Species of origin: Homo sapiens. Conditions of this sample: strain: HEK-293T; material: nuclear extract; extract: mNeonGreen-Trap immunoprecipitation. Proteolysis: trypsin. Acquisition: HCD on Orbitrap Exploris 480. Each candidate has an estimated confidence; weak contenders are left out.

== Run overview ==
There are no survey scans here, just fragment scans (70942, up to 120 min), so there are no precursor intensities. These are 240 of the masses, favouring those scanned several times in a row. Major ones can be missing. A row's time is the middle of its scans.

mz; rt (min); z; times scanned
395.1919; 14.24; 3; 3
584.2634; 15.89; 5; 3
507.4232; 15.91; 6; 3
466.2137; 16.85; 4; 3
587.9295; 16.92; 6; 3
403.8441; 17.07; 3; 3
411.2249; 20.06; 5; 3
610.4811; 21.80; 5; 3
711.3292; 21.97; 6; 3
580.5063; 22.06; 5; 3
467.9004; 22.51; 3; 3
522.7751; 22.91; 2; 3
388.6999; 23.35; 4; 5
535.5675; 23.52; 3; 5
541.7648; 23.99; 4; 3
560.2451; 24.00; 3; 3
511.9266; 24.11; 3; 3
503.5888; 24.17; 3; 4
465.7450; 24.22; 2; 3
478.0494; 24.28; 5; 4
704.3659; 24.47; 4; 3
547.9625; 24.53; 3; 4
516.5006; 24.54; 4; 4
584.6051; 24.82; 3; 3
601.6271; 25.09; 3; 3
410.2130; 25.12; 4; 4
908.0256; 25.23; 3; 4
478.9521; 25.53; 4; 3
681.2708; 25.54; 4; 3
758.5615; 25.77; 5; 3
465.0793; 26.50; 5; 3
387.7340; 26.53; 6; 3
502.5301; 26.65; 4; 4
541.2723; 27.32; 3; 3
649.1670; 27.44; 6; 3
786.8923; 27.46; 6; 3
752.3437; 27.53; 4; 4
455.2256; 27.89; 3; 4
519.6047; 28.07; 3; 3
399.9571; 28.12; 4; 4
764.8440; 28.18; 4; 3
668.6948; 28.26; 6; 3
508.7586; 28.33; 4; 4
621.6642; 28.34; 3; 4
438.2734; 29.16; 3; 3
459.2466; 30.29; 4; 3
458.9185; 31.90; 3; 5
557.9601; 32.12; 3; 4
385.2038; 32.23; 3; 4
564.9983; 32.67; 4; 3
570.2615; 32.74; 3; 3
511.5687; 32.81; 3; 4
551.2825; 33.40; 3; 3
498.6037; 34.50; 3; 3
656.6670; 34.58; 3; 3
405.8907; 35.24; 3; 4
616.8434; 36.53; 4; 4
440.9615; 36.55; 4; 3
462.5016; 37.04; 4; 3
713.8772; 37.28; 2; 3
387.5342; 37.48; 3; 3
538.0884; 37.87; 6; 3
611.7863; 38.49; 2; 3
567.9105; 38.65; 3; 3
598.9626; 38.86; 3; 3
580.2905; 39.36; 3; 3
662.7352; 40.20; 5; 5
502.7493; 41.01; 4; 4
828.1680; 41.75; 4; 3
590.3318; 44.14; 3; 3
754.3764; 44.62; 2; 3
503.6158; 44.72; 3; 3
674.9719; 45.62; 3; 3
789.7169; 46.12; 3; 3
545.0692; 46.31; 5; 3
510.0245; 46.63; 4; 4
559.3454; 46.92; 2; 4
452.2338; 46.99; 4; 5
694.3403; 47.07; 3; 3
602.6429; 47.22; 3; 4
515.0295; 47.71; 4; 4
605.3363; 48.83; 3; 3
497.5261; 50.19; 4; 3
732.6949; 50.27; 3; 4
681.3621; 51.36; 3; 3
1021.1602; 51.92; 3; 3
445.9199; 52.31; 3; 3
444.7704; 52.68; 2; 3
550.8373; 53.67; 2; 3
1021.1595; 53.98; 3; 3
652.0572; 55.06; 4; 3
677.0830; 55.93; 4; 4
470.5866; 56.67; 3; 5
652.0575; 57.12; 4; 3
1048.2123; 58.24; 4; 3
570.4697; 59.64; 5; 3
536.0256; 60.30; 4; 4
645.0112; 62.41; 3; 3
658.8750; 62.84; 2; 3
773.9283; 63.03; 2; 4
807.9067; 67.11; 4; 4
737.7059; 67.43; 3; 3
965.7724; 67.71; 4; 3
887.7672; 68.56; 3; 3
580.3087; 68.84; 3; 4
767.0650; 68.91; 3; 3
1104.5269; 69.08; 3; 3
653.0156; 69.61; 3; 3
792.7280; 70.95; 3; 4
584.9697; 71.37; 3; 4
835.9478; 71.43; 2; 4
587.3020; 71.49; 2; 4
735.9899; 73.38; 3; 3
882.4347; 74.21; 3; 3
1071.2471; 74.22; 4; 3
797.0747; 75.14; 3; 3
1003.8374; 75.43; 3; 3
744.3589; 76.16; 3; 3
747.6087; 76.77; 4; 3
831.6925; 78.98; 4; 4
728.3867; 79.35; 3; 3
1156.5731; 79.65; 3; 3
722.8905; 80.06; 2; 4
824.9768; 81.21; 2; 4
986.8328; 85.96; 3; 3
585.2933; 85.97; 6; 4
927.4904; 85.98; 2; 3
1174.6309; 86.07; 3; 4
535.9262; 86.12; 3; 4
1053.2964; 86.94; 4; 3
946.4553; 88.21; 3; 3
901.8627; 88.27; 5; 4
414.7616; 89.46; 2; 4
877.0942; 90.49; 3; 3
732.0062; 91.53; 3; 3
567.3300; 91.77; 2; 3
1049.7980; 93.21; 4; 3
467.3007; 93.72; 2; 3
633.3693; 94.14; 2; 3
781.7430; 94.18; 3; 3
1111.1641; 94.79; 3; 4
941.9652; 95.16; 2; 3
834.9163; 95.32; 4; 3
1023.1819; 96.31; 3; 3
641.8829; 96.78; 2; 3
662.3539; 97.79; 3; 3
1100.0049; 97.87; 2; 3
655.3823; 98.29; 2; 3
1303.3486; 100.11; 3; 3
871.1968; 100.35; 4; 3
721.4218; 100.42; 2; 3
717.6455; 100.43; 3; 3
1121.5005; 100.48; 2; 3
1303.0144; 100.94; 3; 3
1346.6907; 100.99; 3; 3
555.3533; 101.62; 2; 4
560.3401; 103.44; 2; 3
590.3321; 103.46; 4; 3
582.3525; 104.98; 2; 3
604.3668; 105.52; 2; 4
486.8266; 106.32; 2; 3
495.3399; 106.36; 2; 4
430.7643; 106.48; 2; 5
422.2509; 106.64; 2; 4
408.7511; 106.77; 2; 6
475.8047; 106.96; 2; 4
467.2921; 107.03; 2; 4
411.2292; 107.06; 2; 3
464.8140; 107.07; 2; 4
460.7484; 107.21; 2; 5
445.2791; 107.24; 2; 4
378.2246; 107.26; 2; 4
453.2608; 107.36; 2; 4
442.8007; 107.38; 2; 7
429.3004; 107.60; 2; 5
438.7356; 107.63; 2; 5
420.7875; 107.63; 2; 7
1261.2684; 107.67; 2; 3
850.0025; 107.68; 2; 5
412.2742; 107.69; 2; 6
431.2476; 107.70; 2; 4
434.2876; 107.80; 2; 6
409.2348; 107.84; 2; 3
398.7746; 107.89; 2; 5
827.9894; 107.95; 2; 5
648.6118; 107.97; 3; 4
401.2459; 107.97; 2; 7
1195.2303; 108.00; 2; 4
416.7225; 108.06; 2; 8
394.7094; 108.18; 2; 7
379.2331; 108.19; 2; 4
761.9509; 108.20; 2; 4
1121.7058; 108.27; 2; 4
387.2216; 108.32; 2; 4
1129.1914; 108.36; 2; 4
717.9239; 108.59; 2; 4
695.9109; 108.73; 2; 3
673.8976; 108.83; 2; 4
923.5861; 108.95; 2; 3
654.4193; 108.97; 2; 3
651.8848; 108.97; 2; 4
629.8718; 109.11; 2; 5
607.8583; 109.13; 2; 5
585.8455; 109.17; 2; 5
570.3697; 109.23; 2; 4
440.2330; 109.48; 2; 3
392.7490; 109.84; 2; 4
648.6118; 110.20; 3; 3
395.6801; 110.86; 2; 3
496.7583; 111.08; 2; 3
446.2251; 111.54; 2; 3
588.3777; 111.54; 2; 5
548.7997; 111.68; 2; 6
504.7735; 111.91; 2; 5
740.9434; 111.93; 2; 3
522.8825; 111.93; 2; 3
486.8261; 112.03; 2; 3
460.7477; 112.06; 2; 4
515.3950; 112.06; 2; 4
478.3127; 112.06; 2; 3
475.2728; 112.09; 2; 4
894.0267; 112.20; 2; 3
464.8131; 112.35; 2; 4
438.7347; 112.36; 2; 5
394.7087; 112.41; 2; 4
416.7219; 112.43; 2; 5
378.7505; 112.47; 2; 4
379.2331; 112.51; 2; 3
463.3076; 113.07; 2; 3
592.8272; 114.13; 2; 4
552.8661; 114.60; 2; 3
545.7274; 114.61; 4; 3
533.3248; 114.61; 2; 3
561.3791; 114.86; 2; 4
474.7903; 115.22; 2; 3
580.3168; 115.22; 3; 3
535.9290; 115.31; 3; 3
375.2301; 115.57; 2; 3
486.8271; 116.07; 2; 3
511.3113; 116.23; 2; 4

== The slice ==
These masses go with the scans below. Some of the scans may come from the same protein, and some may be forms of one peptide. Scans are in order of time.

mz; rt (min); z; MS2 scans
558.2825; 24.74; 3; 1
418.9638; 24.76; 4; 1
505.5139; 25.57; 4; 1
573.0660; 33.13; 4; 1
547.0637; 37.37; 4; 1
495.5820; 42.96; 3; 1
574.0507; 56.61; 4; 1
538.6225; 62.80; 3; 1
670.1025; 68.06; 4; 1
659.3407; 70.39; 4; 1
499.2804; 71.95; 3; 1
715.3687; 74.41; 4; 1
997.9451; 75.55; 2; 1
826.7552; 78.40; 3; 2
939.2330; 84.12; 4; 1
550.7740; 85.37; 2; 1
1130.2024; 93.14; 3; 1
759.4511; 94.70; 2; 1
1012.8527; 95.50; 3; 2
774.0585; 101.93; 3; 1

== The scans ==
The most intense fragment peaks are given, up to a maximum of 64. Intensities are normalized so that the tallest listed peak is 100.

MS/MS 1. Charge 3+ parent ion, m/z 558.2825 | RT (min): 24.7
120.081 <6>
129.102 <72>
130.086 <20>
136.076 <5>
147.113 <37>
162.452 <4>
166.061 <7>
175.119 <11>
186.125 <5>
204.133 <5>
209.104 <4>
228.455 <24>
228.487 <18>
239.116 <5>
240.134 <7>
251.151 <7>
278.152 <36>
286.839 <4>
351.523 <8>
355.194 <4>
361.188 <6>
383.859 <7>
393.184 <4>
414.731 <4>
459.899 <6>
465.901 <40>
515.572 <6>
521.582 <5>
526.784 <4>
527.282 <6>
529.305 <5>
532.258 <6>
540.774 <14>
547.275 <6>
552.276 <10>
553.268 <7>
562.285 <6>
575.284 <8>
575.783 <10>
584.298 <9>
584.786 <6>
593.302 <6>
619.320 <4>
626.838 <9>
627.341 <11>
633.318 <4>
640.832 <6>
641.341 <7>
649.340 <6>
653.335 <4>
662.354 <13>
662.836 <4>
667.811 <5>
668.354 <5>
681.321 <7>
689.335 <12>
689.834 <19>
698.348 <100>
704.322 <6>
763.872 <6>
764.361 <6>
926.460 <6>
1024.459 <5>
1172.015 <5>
Shortlist:
1. QRRPGNFSHSLDMK (0.90)
Peaks accounted for:
698.348 → b(12)(2+)
129.102 → y(1)-18
147.113 → y(1)
278.152 → y(2)
130.086 → y(1)-17
689.834 → b(12)-17(2+)
540.774 → b(9)(2+)
689.335 → b(12)-18(2+)
552.276 → prec-18(3+)
575.783 → b(10)-17(2+)
584.298 → b(10)(2+)
575.284 → y(5)-18
532.258 → b(9)-17(2+)
640.832 → b(11)(2+)
926.460 → b(8)-17
593.302 → y(5)
763.872 → b(13)(2+)
120.081 → immonium F
355.194 → b(6)(2+)
393.184 → y(3)

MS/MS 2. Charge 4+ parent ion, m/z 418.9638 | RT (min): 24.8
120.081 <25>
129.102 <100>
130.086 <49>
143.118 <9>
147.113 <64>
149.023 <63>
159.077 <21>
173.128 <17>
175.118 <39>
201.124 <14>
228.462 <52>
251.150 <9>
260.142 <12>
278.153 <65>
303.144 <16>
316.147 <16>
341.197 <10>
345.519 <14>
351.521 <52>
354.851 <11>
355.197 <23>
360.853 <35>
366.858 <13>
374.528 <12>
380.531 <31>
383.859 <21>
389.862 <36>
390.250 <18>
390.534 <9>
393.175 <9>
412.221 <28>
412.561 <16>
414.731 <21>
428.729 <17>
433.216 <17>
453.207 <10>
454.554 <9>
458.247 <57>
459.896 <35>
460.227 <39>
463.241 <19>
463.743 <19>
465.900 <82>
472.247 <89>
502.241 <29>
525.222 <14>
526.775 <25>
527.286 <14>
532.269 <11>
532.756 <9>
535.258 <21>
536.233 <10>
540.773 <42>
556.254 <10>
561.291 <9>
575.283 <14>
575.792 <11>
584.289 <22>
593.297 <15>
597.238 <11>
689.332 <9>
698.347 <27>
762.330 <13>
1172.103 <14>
The same neutral mass as scan 1, at another charge and at about the same time. Shared peaks include scan 1's b(6)(2+), b(9)(2+), b(10)(2+), b(12)(2+), y(1), y(2), y(3) and y(5).
Shortlist:
1. QRRPGNFSHSLDMK (0.99)
Peaks accounted for:
129.102 → y(1)-18
472.247 → b(8)(2+)
465.900 → b(12)(3+)
278.153 → y(2)
147.113 → y(1)
130.086 → y(1)-17
540.773 → b(9)(2+)
389.862 → b(10)(3+)
360.853 → b(9)(3+)
698.347 → b(12)(2+)
120.081 → immonium F
355.197 → b(6)(2+)
584.289 → b(10)(2+)
463.743 → b(8)-18(2+) iso1
463.241 → b(8)-18(2+)
428.729 → b(7)(2+)
593.297 → y(5)
575.283 → y(5)-18
260.142 → y(2)-18
532.269 → b(9)-17(2+)
453.207 → int. HSLD
689.332 → b(12)-18(2+)
393.175 → y(3)

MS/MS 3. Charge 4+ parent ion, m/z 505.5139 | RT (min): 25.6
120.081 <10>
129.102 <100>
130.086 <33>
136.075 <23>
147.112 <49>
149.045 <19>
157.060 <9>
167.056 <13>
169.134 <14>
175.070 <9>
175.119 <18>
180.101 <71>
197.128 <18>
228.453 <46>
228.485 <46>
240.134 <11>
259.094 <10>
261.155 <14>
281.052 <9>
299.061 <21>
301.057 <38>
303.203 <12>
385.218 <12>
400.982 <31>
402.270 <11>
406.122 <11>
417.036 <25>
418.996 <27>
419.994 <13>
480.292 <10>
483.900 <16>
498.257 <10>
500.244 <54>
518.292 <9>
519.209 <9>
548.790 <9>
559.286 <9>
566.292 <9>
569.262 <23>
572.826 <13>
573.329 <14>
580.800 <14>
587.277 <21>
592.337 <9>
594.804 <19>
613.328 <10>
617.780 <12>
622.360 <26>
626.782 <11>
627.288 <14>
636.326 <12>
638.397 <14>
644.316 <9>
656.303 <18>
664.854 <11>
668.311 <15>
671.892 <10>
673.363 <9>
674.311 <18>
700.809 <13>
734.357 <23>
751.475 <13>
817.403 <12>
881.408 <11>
Shortlist:
1. RVEDSSSNGQAHIHVVGVK (0.99)
Peaks accounted for:
129.102 → y(1)-18
500.244 → b(4)
147.112 → y(1)
130.086 → y(1)-17
569.262 → b(5)-18
587.277 → b(5)
674.311 → b(6)
656.303 → b(6)-18
573.329 → y(11)(2+) iso1
638.397 → y(6)
572.826 → y(11)(2+)
751.475 → y(7)
385.218 → b(3)
303.203 → y(3)
664.854 → y(13)-17(2+)
402.270 → y(4)
480.292 → y(9)(2+)
673.363 → y(13)(2+)
559.286 → a(5)

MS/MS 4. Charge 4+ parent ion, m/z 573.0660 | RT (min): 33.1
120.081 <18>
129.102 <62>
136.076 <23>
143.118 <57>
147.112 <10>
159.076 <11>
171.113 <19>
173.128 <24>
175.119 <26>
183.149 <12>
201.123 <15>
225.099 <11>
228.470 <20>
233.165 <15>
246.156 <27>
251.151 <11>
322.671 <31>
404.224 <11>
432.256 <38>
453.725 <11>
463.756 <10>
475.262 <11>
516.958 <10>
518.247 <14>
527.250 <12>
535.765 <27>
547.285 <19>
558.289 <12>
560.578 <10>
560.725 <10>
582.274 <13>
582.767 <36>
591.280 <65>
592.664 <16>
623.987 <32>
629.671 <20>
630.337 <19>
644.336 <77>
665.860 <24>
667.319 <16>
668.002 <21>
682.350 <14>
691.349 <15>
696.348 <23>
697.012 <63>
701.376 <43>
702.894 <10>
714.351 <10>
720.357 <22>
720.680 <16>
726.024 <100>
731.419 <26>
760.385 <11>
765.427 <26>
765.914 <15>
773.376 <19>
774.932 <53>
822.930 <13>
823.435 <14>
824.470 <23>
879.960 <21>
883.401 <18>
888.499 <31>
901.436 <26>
Shortlist:
1. GLGTGQGAVSGPPRKPPGTVAGTAR (0.90)
Peaks accounted for:
143.118 → a(2)
774.932 → y(16)(2+)
888.499 → y(19)(2+)
246.156 → y(2)
731.419 → y(15)(2+)
175.119 → y(1)
824.470 → y(17)(2+)
171.113 → b(2)
592.664 → y(19)(3+)
404.224 → y(4)
475.262 → y(5)
463.756 → y(10)(2+)
516.958 → y(16)(3+)
Another precursor seems to contribute: GPRPSGDKEEQPLQEPDSGLR, charge 4, m/z 573.79; its peaks: y(4) 432.256, y(5) 547.285, y(6) 644.336, b(7) 667.319, y(7) 773.376, y(8) 901.436

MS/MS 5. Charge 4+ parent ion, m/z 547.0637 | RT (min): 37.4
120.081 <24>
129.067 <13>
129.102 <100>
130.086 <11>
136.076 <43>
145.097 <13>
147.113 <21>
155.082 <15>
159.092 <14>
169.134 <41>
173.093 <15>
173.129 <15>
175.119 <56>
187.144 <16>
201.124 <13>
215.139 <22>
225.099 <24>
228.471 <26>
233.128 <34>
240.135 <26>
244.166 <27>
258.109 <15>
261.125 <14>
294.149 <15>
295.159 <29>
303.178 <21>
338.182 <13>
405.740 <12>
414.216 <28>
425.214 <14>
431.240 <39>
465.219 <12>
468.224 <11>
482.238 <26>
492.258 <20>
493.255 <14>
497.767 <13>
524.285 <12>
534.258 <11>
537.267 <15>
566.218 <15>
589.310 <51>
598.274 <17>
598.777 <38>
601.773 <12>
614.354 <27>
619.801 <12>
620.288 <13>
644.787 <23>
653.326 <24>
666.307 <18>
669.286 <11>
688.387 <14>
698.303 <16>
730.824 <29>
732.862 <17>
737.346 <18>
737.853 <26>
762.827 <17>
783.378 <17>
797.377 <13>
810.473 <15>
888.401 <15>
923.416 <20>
Shortlist:
1. KIHTLKENVPSQPVGEALPK (0.60)
Peaks accounted for:
129.102 → y(1)-18
244.166 → y(2)
614.354 → y(6)
147.113 → y(1)
810.473 → y(8)
688.387 → b(12)(2+)
405.740 → y(8)(2+)
130.086 → y(1)-17
Another precursor seems to contribute: KEISEGDEVEVYSR, charge 3, m/z 547.26; its peaks: y(1) 175.119, y(3) 425.214, y(4) 524.285, y(5) 653.326, b(8) 888.401

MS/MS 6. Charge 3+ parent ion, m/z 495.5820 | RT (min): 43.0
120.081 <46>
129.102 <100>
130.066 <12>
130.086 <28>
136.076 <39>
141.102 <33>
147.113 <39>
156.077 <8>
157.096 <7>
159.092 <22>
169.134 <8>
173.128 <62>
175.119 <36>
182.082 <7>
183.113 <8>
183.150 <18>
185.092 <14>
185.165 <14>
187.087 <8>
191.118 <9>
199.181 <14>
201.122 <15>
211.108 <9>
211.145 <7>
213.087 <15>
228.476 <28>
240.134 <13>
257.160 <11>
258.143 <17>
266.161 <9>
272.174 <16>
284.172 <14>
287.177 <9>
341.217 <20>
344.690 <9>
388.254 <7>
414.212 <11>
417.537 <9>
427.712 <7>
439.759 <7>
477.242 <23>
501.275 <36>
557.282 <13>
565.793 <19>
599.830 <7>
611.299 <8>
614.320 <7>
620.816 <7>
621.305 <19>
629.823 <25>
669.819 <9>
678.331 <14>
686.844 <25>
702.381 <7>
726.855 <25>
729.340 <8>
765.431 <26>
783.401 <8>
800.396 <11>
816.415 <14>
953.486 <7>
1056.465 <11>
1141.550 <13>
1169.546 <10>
Shortlist:
1. LWTMHNAQDLQK (0.90)
Peaks accounted for:
129.102 → y(1)-18
147.113 → y(1)
130.086 → y(1)-17
477.242 → y(8)(2+)
159.092 → immonium W
258.143 → y(2)-17
272.174 → a(2)
816.415 → y(7)
257.160 → y(2)-18
669.819 → b(11)(2+)
388.254 → y(3)
614.320 → y(5)-17
953.486 → y(8)
702.381 → y(6)

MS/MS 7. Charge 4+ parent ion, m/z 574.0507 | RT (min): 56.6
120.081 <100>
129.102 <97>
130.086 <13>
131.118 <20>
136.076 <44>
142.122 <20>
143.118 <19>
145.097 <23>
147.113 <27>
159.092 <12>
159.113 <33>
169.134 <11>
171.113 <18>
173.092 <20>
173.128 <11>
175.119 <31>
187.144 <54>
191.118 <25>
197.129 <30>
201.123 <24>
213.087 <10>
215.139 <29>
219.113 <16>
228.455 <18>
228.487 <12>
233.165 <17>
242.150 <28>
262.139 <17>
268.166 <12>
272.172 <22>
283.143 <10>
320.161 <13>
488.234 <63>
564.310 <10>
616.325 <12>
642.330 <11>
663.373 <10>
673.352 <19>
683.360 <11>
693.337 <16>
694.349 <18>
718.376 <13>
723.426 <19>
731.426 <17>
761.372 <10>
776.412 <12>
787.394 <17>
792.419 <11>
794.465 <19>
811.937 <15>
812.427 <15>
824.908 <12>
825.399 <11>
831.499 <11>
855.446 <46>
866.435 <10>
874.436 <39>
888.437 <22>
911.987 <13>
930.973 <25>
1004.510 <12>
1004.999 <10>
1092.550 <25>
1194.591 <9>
Shortlist:
1. ITAFIVERDFGGVTNGKPEDK (0.99)
Peaks accounted for:
120.081 → immonium F
129.102 → y(1)-18
488.234 → y(4)
187.144 → a(2)
874.436 → y(16)(2+)
197.129 → b(2)-18
215.139 → b(2)
147.113 → y(1)
930.973 → y(17)(2+)
888.437 → y(8)
673.352 → y(6)
262.139 → y(2)
787.394 → y(7)
320.161 → int. TAF
130.086 → y(1)-17
1004.510 → y(18)(2+)
268.166 → b(3)-18
616.325 → y(5)
824.908 → y(15)(2+)

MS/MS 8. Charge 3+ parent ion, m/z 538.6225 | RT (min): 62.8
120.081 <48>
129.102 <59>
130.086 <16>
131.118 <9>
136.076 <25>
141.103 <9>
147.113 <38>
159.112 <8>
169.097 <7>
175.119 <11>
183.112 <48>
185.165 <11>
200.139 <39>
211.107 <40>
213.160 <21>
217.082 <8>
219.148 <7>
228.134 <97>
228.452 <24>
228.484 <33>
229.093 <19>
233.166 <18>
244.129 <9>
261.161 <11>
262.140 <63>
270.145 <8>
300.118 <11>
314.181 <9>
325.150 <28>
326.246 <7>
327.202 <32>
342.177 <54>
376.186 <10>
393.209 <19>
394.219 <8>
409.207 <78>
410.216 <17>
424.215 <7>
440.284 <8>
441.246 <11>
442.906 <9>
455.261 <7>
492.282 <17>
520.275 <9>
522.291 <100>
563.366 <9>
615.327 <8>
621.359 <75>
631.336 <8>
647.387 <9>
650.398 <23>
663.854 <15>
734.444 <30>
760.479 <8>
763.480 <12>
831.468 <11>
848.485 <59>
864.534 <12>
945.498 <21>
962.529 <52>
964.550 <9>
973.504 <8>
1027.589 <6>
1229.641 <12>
Shortlist:
1. VSTPSDYTLSFLKR (0.99)
Peaks accounted for:
120.081 → immonium F
200.139 → y(3)-17(2+)
136.076 → immonium Y
650.398 → y(5)
663.854 → y(11)(2+)
864.534 → y(7)
763.480 → y(6)
1229.641 → y(10)
175.119 → y(1)
442.906 → y(11)(3+)
563.366 → y(4)
270.145 → b(3)-18
159.112 → a(2)
615.327 → y(10)(2+)
169.097 → b(2)-18
1027.589 → y(8)

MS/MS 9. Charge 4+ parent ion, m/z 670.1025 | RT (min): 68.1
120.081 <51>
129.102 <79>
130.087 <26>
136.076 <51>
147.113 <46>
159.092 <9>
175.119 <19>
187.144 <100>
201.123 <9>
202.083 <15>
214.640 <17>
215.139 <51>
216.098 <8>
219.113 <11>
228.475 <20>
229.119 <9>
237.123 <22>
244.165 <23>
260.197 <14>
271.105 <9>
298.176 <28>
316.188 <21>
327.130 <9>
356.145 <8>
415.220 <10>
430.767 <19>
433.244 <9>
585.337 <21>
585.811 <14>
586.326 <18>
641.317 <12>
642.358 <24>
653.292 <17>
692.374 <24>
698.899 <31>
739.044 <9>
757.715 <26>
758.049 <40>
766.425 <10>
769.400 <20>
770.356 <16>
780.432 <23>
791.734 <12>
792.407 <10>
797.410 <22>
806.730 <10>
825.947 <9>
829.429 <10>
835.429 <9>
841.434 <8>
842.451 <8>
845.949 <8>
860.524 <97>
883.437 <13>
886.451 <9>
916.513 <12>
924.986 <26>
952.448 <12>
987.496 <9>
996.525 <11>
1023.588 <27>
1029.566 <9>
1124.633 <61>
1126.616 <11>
Shortlist:
1. RLLSDDRSNILIYMTGHGGNGFLK (0.99)
Peaks accounted for:
129.102 → y(1)-18
136.076 → immonium Y
120.081 → immonium F
147.113 → y(1)
758.049 → b(21)(3+) iso1
698.899 → b(12)(2+)
757.715 → b(21)(3+)
924.986 → b(16)(2+)
130.087 → y(1)-17
692.374 → y(7)
642.358 → b(11)(2+)
780.432 → b(13)(2+)
585.337 → b(5)
260.197 → y(2)
585.811 → b(10)(2+)
806.730 → b(22)(3+)
415.220 → y(8)(2+)
829.429 → y(8)
886.451 → y(9)
987.496 → y(10)
845.949 → b(14)(2+)

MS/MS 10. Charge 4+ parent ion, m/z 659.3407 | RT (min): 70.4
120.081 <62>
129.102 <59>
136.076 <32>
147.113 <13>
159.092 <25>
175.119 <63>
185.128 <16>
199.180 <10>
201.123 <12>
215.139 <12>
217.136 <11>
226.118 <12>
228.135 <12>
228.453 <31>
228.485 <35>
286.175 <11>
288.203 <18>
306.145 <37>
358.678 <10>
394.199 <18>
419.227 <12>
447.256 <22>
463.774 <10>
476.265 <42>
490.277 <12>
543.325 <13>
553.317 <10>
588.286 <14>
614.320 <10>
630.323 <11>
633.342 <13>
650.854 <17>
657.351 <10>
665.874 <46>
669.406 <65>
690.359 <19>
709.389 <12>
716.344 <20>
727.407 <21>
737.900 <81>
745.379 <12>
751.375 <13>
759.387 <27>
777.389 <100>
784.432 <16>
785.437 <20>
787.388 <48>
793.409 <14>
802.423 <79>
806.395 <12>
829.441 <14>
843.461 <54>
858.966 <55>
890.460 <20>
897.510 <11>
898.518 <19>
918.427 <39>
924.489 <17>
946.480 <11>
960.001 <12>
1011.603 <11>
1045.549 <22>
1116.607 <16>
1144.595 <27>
Shortlist:
1. TRMQAQAMLEGSPQLNMVGLFRR (0.90)
Peaks accounted for:
737.900 → y(13)(2+)
802.423 → y(14)(2+)
175.119 → y(1)
120.081 → immonium F
858.966 → y(15)(2+)
787.388 → b(7)
665.874 → y(11)(2+)
918.427 → b(8)
759.387 → a(7)
716.344 → b(6)
394.199 → b(7)(2+)
924.489 → y(16)(2+)
588.286 → b(5)
793.409 → y(14)-18(2+)
960.001 → y(17)(2+)
709.389 → y(12)(2+)
553.317 → y(9)(2+)
358.678 → b(6)(2+)

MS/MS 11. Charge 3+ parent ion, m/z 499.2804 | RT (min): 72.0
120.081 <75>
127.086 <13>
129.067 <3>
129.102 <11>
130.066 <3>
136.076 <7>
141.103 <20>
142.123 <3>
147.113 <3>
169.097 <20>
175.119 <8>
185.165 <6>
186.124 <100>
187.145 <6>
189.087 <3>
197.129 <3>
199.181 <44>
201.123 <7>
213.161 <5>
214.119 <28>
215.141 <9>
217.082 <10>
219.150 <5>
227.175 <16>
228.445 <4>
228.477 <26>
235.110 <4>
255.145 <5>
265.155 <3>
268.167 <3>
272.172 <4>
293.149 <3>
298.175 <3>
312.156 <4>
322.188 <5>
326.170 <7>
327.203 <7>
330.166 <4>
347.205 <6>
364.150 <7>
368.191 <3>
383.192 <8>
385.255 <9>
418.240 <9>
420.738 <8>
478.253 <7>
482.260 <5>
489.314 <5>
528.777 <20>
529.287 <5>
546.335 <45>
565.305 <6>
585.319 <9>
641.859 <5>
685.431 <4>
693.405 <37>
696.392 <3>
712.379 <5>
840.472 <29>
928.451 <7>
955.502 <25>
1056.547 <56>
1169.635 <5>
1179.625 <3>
Shortlist:
1. NVLITDFFGSVRK (0.99)
Peaks accounted for:
186.124 → a(2)
120.081 → immonium F
1056.547 → y(9)
546.335 → y(5)
199.181 → int. LI-28
693.405 → y(6)
840.472 → y(7)
214.119 → b(2)
955.502 → y(8)
528.777 → y(9)(2+)
227.175 → int. LI
129.102 → y(1)-18
217.082 → int. TD
385.255 → y(3)-17
215.141 → int. IT
585.319 → y(10)(2+)
420.738 → y(7)(2+)
327.203 → b(3)
478.253 → y(8)(2+)
364.150 → int. TDF
185.165 → int. VL-28
187.145 → int. IT-28
347.205 → y(6)(2+)
1169.635 → y(10)
213.161 → int. VL
489.314 → y(4)
641.859 → y(11)(2+)
312.156 → int. ITD-18
330.166 → int. ITD
147.113 → y(1)
189.087 → int. TD-28
197.129 → int. IT-18
265.155 → y(5)-17(2+)

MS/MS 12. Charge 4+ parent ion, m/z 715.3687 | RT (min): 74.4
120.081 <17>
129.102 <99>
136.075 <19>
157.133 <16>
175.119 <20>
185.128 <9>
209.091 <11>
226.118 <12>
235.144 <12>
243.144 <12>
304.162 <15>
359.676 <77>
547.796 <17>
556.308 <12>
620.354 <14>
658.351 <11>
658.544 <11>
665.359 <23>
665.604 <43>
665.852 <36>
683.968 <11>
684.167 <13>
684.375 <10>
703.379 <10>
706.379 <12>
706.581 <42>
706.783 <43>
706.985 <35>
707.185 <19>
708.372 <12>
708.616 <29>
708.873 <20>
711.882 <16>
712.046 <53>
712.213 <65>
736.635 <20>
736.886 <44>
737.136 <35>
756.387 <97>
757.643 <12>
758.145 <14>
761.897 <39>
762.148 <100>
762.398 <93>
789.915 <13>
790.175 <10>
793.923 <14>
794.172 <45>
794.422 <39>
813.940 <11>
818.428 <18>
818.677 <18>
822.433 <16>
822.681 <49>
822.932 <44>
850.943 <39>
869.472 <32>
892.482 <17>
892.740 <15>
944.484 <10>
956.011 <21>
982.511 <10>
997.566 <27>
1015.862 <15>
Shortlist:
1. ALESSFAQNPLPLDEELDRLRSETK (0.60)
Peaks accounted for:
129.102 → y(1)-18
850.943 → y(14)(2+)
956.011 → y(16)(2+)
120.081 → immonium F
157.133 → a(2)
185.128 → b(2)

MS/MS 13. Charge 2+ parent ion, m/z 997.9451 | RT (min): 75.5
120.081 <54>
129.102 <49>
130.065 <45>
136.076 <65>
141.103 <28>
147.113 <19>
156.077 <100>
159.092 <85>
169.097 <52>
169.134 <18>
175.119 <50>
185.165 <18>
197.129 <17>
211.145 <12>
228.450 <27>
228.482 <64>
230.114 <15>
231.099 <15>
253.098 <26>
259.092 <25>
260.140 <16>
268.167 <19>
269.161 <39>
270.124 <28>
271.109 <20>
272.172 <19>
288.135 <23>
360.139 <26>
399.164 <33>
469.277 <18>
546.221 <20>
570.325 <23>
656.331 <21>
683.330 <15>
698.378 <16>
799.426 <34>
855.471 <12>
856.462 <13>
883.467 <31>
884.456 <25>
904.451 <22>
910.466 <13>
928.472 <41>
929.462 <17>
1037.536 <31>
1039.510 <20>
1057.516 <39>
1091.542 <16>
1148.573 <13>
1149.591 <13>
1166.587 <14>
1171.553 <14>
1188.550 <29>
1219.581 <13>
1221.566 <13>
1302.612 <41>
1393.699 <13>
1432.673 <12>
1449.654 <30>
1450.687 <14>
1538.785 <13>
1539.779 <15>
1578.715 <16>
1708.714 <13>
Shortlist:
1. WTEEFNMEETQTSLLH (0.99)
Peaks accounted for:
156.077 → y(1)
159.092 → immonium W
120.081 → immonium F
928.472 → y(8)
1302.612 → y(11)
1057.516 → y(9)
269.161 → y(2)
799.426 → y(7)
399.164 → b(3)-18
1449.654 → y(12)
1188.550 → y(10)
270.124 → b(2)-18
360.139 → int. TEE
259.092 → int. EE
288.135 → b(2)
570.325 → y(5)
546.221 → b(4)
1039.510 → y(9)-18
469.277 → y(4)
260.140 → a(2)
1578.715 → y(13)
698.378 → y(6)
231.099 → int. TE
230.114 → int. TQ
1708.714 → b(14)-18
910.466 → y(8)-18

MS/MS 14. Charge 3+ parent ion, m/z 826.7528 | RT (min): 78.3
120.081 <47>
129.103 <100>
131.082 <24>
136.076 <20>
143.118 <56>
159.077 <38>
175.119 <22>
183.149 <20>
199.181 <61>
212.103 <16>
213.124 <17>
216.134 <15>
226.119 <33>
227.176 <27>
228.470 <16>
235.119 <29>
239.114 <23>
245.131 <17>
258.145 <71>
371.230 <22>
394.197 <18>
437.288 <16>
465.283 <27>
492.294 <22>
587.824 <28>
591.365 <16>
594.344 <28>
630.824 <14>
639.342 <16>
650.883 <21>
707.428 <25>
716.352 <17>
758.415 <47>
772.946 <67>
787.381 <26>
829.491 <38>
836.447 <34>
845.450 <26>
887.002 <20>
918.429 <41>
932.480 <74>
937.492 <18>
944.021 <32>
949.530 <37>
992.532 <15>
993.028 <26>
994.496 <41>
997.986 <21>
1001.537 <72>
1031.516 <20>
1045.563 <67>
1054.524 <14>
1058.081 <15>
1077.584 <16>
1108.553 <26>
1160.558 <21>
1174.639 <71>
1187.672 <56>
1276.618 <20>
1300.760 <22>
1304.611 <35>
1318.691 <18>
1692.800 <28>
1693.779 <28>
Relative to scan 10, the neutral mass is about 156.10 Da lighter. Recurring here: scan 10's b(6), b(7), b(7)(2+), b(8) and y(1). Shifted by that mass, divided by the ion's charge: that scan's y(11)(2+) to 587.824 (y(10)(2+) here).
Shortlist:
1. TRMQAQAMLEGSPQLNMVGLFR (0.99)
Peaks accounted for:
1174.639 → y(10)
120.081 → immonium F
918.429 → b(8)
949.530 → y(8)
1304.611 → b(12)
836.447 → y(7)
587.824 → y(10)(2+)
787.381 → b(7)
175.119 → y(1)
492.294 → y(4)
1160.558 → b(10)
1276.618 → a(12)
1031.516 → b(9)
1318.691 → y(12)
394.197 → b(7)(2+)
716.352 → b(6)
591.365 → y(5)
1077.584 → y(9)

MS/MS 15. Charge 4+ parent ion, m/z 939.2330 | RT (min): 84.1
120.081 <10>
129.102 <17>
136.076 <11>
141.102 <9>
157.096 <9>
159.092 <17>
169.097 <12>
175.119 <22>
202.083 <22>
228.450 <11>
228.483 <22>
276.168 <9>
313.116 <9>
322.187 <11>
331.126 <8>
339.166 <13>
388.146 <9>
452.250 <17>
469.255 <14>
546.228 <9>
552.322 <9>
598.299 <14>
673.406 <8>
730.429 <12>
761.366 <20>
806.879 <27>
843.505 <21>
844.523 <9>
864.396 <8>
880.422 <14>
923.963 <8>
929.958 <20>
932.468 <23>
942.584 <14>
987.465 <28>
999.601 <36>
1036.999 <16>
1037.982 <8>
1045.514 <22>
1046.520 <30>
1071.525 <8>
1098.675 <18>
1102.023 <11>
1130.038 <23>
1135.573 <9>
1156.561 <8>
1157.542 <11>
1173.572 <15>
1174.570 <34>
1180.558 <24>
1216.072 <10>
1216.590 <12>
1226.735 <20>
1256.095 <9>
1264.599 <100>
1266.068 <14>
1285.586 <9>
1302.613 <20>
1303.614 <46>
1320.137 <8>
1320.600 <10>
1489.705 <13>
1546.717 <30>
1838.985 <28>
Shortlist:
1. KGNIFIGIVGVQPATGEVVFDSFQDSASRSELETR (0.99)
Peaks accounted for:
1264.599 → y(23)(2+)
999.601 → b(10)
987.465 → y(17)(2+)
806.879 → y(14)(2+)
1180.558 → y(21)(2+)
1130.038 → y(20)(2+)
175.119 → y(1)
843.505 → b(8)
1226.735 → b(12)
1098.675 → b(11)
129.102 → int. VG-28
1036.999 → y(18)(2+)
942.584 → b(9)
730.429 → b(7)
169.097 → b(2)-17
1216.072 → y(22)(2+)
120.081 → immonium F
1135.573 → y(10)
1256.095 → y(23)-17(2+)
276.168 → y(2)
157.096 → int. VG
864.396 → y(15)(2+)
673.406 → b(6)
Another precursor seems to contribute: NSEGWEQNGLYEFFR, charge 2, m/z 938.42; its peaks: b(2) 202.083, y(2) 322.187, b(3) 331.126, b(4) 388.146, y(3) 469.255, y(4) 598.299, y(5) 761.366, y(8) 1045.514, y(9) 1173.572, y(10) 1302.613

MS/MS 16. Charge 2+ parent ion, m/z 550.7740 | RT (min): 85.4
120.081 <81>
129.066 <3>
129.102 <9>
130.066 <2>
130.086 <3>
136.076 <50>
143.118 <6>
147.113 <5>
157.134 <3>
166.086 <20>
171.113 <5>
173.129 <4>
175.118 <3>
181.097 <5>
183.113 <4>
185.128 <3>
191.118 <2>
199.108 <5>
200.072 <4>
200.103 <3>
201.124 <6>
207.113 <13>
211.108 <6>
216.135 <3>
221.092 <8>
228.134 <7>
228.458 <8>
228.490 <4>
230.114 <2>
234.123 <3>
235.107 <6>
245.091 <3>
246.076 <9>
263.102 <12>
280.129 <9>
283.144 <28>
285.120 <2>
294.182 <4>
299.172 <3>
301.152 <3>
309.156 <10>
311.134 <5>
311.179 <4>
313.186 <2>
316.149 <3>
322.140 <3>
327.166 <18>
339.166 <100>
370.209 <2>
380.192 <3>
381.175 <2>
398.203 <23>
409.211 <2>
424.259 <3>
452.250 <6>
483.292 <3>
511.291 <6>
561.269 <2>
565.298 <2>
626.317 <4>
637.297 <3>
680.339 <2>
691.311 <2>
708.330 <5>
Shortlist: no reliable match

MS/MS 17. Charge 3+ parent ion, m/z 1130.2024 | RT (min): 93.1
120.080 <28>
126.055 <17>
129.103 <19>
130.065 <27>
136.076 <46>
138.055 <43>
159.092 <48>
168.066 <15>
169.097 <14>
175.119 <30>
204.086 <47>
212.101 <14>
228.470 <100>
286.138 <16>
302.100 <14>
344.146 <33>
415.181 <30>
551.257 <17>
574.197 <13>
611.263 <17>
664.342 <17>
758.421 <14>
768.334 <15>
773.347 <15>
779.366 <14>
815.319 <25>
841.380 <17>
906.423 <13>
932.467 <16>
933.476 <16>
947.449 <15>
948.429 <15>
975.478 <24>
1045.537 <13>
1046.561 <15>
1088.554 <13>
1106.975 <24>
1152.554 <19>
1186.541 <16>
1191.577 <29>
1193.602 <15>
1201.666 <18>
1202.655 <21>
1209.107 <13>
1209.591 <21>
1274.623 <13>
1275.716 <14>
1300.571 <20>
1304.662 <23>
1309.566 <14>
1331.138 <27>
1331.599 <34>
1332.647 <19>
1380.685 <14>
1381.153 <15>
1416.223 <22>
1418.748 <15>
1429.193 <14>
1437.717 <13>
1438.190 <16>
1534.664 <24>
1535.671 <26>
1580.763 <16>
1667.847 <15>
Shortlist:
1. LDDAVNVDEIMTDTSTSYLLCISENKENVR selected as M+1 (0.85)
2. LDDAVN[+0.9840]VDEIMTDTSTSYLLCISENKENVR (0.05)
Peaks accounted for (top candidate):
136.076 → immonium Y
344.146 → b(3)
415.181 → b(4)
175.119 → y(1)
1191.577 → y(10)
1331.138 → y(23)(2+)
975.478 → y(8)
1304.662 → y(11)
1152.554 → y(20)(2+)
611.263 → b(6)-17
286.138 → int. DAV
1667.847 → y(14)
1429.193 → y(25)-17(2+)
302.100 → int. DDA
1088.554 → y(9)
1209.107 → y(21)(2+)

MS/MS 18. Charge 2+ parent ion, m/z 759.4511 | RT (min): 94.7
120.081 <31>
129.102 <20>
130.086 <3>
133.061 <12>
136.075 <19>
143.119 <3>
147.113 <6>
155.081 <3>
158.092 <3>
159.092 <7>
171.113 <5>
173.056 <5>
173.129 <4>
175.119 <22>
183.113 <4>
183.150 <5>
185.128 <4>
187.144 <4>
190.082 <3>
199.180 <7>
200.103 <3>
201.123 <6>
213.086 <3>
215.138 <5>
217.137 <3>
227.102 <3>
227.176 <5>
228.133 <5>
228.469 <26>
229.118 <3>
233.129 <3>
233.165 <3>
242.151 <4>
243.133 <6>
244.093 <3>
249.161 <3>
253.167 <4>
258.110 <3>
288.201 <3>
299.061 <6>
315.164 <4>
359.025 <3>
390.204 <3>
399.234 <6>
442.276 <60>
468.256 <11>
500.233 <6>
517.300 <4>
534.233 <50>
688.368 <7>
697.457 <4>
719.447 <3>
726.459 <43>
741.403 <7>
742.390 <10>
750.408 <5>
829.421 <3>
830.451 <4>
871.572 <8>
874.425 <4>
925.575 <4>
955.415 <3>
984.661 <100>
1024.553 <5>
Shortlist: not identified

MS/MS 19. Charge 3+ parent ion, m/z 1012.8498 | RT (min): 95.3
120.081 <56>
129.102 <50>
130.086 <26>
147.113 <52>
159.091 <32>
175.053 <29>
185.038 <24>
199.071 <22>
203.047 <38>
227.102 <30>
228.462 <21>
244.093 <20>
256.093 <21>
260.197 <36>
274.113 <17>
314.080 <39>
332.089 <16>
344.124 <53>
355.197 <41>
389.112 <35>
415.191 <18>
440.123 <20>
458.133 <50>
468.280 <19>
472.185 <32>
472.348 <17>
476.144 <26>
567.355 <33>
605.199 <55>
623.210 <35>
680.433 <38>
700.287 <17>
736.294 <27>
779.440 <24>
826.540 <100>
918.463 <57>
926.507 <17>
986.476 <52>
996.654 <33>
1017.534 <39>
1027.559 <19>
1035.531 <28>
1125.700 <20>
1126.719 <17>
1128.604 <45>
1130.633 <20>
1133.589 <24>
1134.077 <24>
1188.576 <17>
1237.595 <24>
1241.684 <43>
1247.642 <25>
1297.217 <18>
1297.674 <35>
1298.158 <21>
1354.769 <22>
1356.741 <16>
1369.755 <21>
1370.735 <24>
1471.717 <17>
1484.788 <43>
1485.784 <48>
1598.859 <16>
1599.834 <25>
Shortlist:
1. NGDGVVDIGELQEGLRNLGIPLGQDAEEK selected as M+1 (0.60)
Peaks accounted for:
344.124 → b(4)
986.476 → y(9)
147.113 → y(1)
129.102 → y(1)-18
130.086 → y(1)-17
1247.642 → y(23)(2+)
1133.589 → y(21)(2+)

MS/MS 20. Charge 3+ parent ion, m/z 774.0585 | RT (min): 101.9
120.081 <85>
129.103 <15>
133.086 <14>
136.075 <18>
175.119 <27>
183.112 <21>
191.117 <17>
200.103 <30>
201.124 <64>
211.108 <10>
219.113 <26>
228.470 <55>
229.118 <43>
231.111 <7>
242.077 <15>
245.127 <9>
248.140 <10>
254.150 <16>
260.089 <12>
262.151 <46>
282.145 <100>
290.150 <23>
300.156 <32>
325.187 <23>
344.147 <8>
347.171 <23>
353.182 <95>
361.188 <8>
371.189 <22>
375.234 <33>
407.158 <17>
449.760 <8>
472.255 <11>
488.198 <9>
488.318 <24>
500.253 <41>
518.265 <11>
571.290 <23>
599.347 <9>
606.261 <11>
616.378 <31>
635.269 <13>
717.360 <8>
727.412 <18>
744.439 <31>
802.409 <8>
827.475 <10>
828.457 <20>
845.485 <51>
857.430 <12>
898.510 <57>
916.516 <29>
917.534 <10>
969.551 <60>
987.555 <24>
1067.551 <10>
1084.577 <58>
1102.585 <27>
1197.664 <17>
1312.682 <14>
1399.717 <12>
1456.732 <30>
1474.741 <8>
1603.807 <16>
Shortlist:
1. QM[+15.9949]VDVKENYQSTLPKAEAPR (0.90)
Peaks accounted for:
1456.732 → y(13)-18
175.119 → y(1)
347.171 → a(3)
136.075 → immonium Y
1197.664 → y(11)
1603.807 → y(14)
472.255 → y(4)
802.409 → y(14)(2+)
717.360 → b(6)

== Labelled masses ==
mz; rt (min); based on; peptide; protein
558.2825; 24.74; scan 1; QRRPGNFSHSLDMK; SLC33A1
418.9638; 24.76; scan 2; QRRPGNFSHSLDMK; SLC33A1
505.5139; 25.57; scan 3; RVEDSSSNGQAHIHVVGVK; ARID2
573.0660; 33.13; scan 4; GLGTGQGAVSGPPRKPPGTVAGTAR; MEN1
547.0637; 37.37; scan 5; KIHTLKENVPSQPVGEALPK (uncertain); ZHX3, if the peptide is right
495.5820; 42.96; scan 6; LWTMHNAQDLQK; MSH3
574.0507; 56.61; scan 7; ITAFIVERDFGGVTNGKPEDK; ACAD9
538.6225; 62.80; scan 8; VSTPSDYTLSFLKR; MEN1
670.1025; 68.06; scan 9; RLLSDDRSNILIYMTGHGGNGFLK; PIGK
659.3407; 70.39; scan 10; TRMQAQAMLEGSPQLNMVGLFRR; SLC25A24
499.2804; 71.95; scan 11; NVLITDFFGSVRK; PIGK
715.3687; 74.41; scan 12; ALESSFAQNPLPLDEELDRLRSETK (uncertain); ZHX3, if the peptide is right
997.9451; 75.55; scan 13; WTEEFNMEETQTSLLH; MSH3
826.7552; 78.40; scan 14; TRMQAQAMLEGSPQLNMVGLFR; SLC25A24
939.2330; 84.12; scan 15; KGNIFIGIVGVQPATGEVVFDSFQDSASRSELETR; MSH3
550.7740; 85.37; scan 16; unlabelled; -
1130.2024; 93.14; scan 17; LDDAVNVDEIMTDTSTSYLLCISENKENVR selected as M+1; MSH3
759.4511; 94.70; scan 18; unlabelled; -
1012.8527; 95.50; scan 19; NGDGVVDIGELQEGLRNLGIPLGQDAEEK selected as M+1 (uncertain); SLC25A24, if the peptide is right
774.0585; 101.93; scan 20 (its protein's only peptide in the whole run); QM[+15.9949]VDVKENYQSTLPKAEAPR; NTF3 (rests on one peptide)

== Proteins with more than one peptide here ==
- Scans 4 and 8: 2 peptides of Menin (MEN1, O00255). These scans cover residues 503-527 and 592-605 of its 610 residues.
- Scans 6, 13, 15 and 17: 4 peptides of DNA mismatch repair protein Msh3 (MSH3, P20585). These scans cover residues 350-379, 383-417 and 1110-1137 of its 1137 residues.
- Scans 9 and 11: 2 peptides of GPI-anchor transamidase (PIGK, Q92643). These scans cover residues 148-171 and 297-309 of its 395 residues.
- Scans 10 and 14: 2 peptides of Mitochondrial adenyl nucleotide antiporter SLC25A24 (SLC25A24, Q6NUK1). These scans cover residues 411-433 of its 477 residues. Scan 19 may belong here too.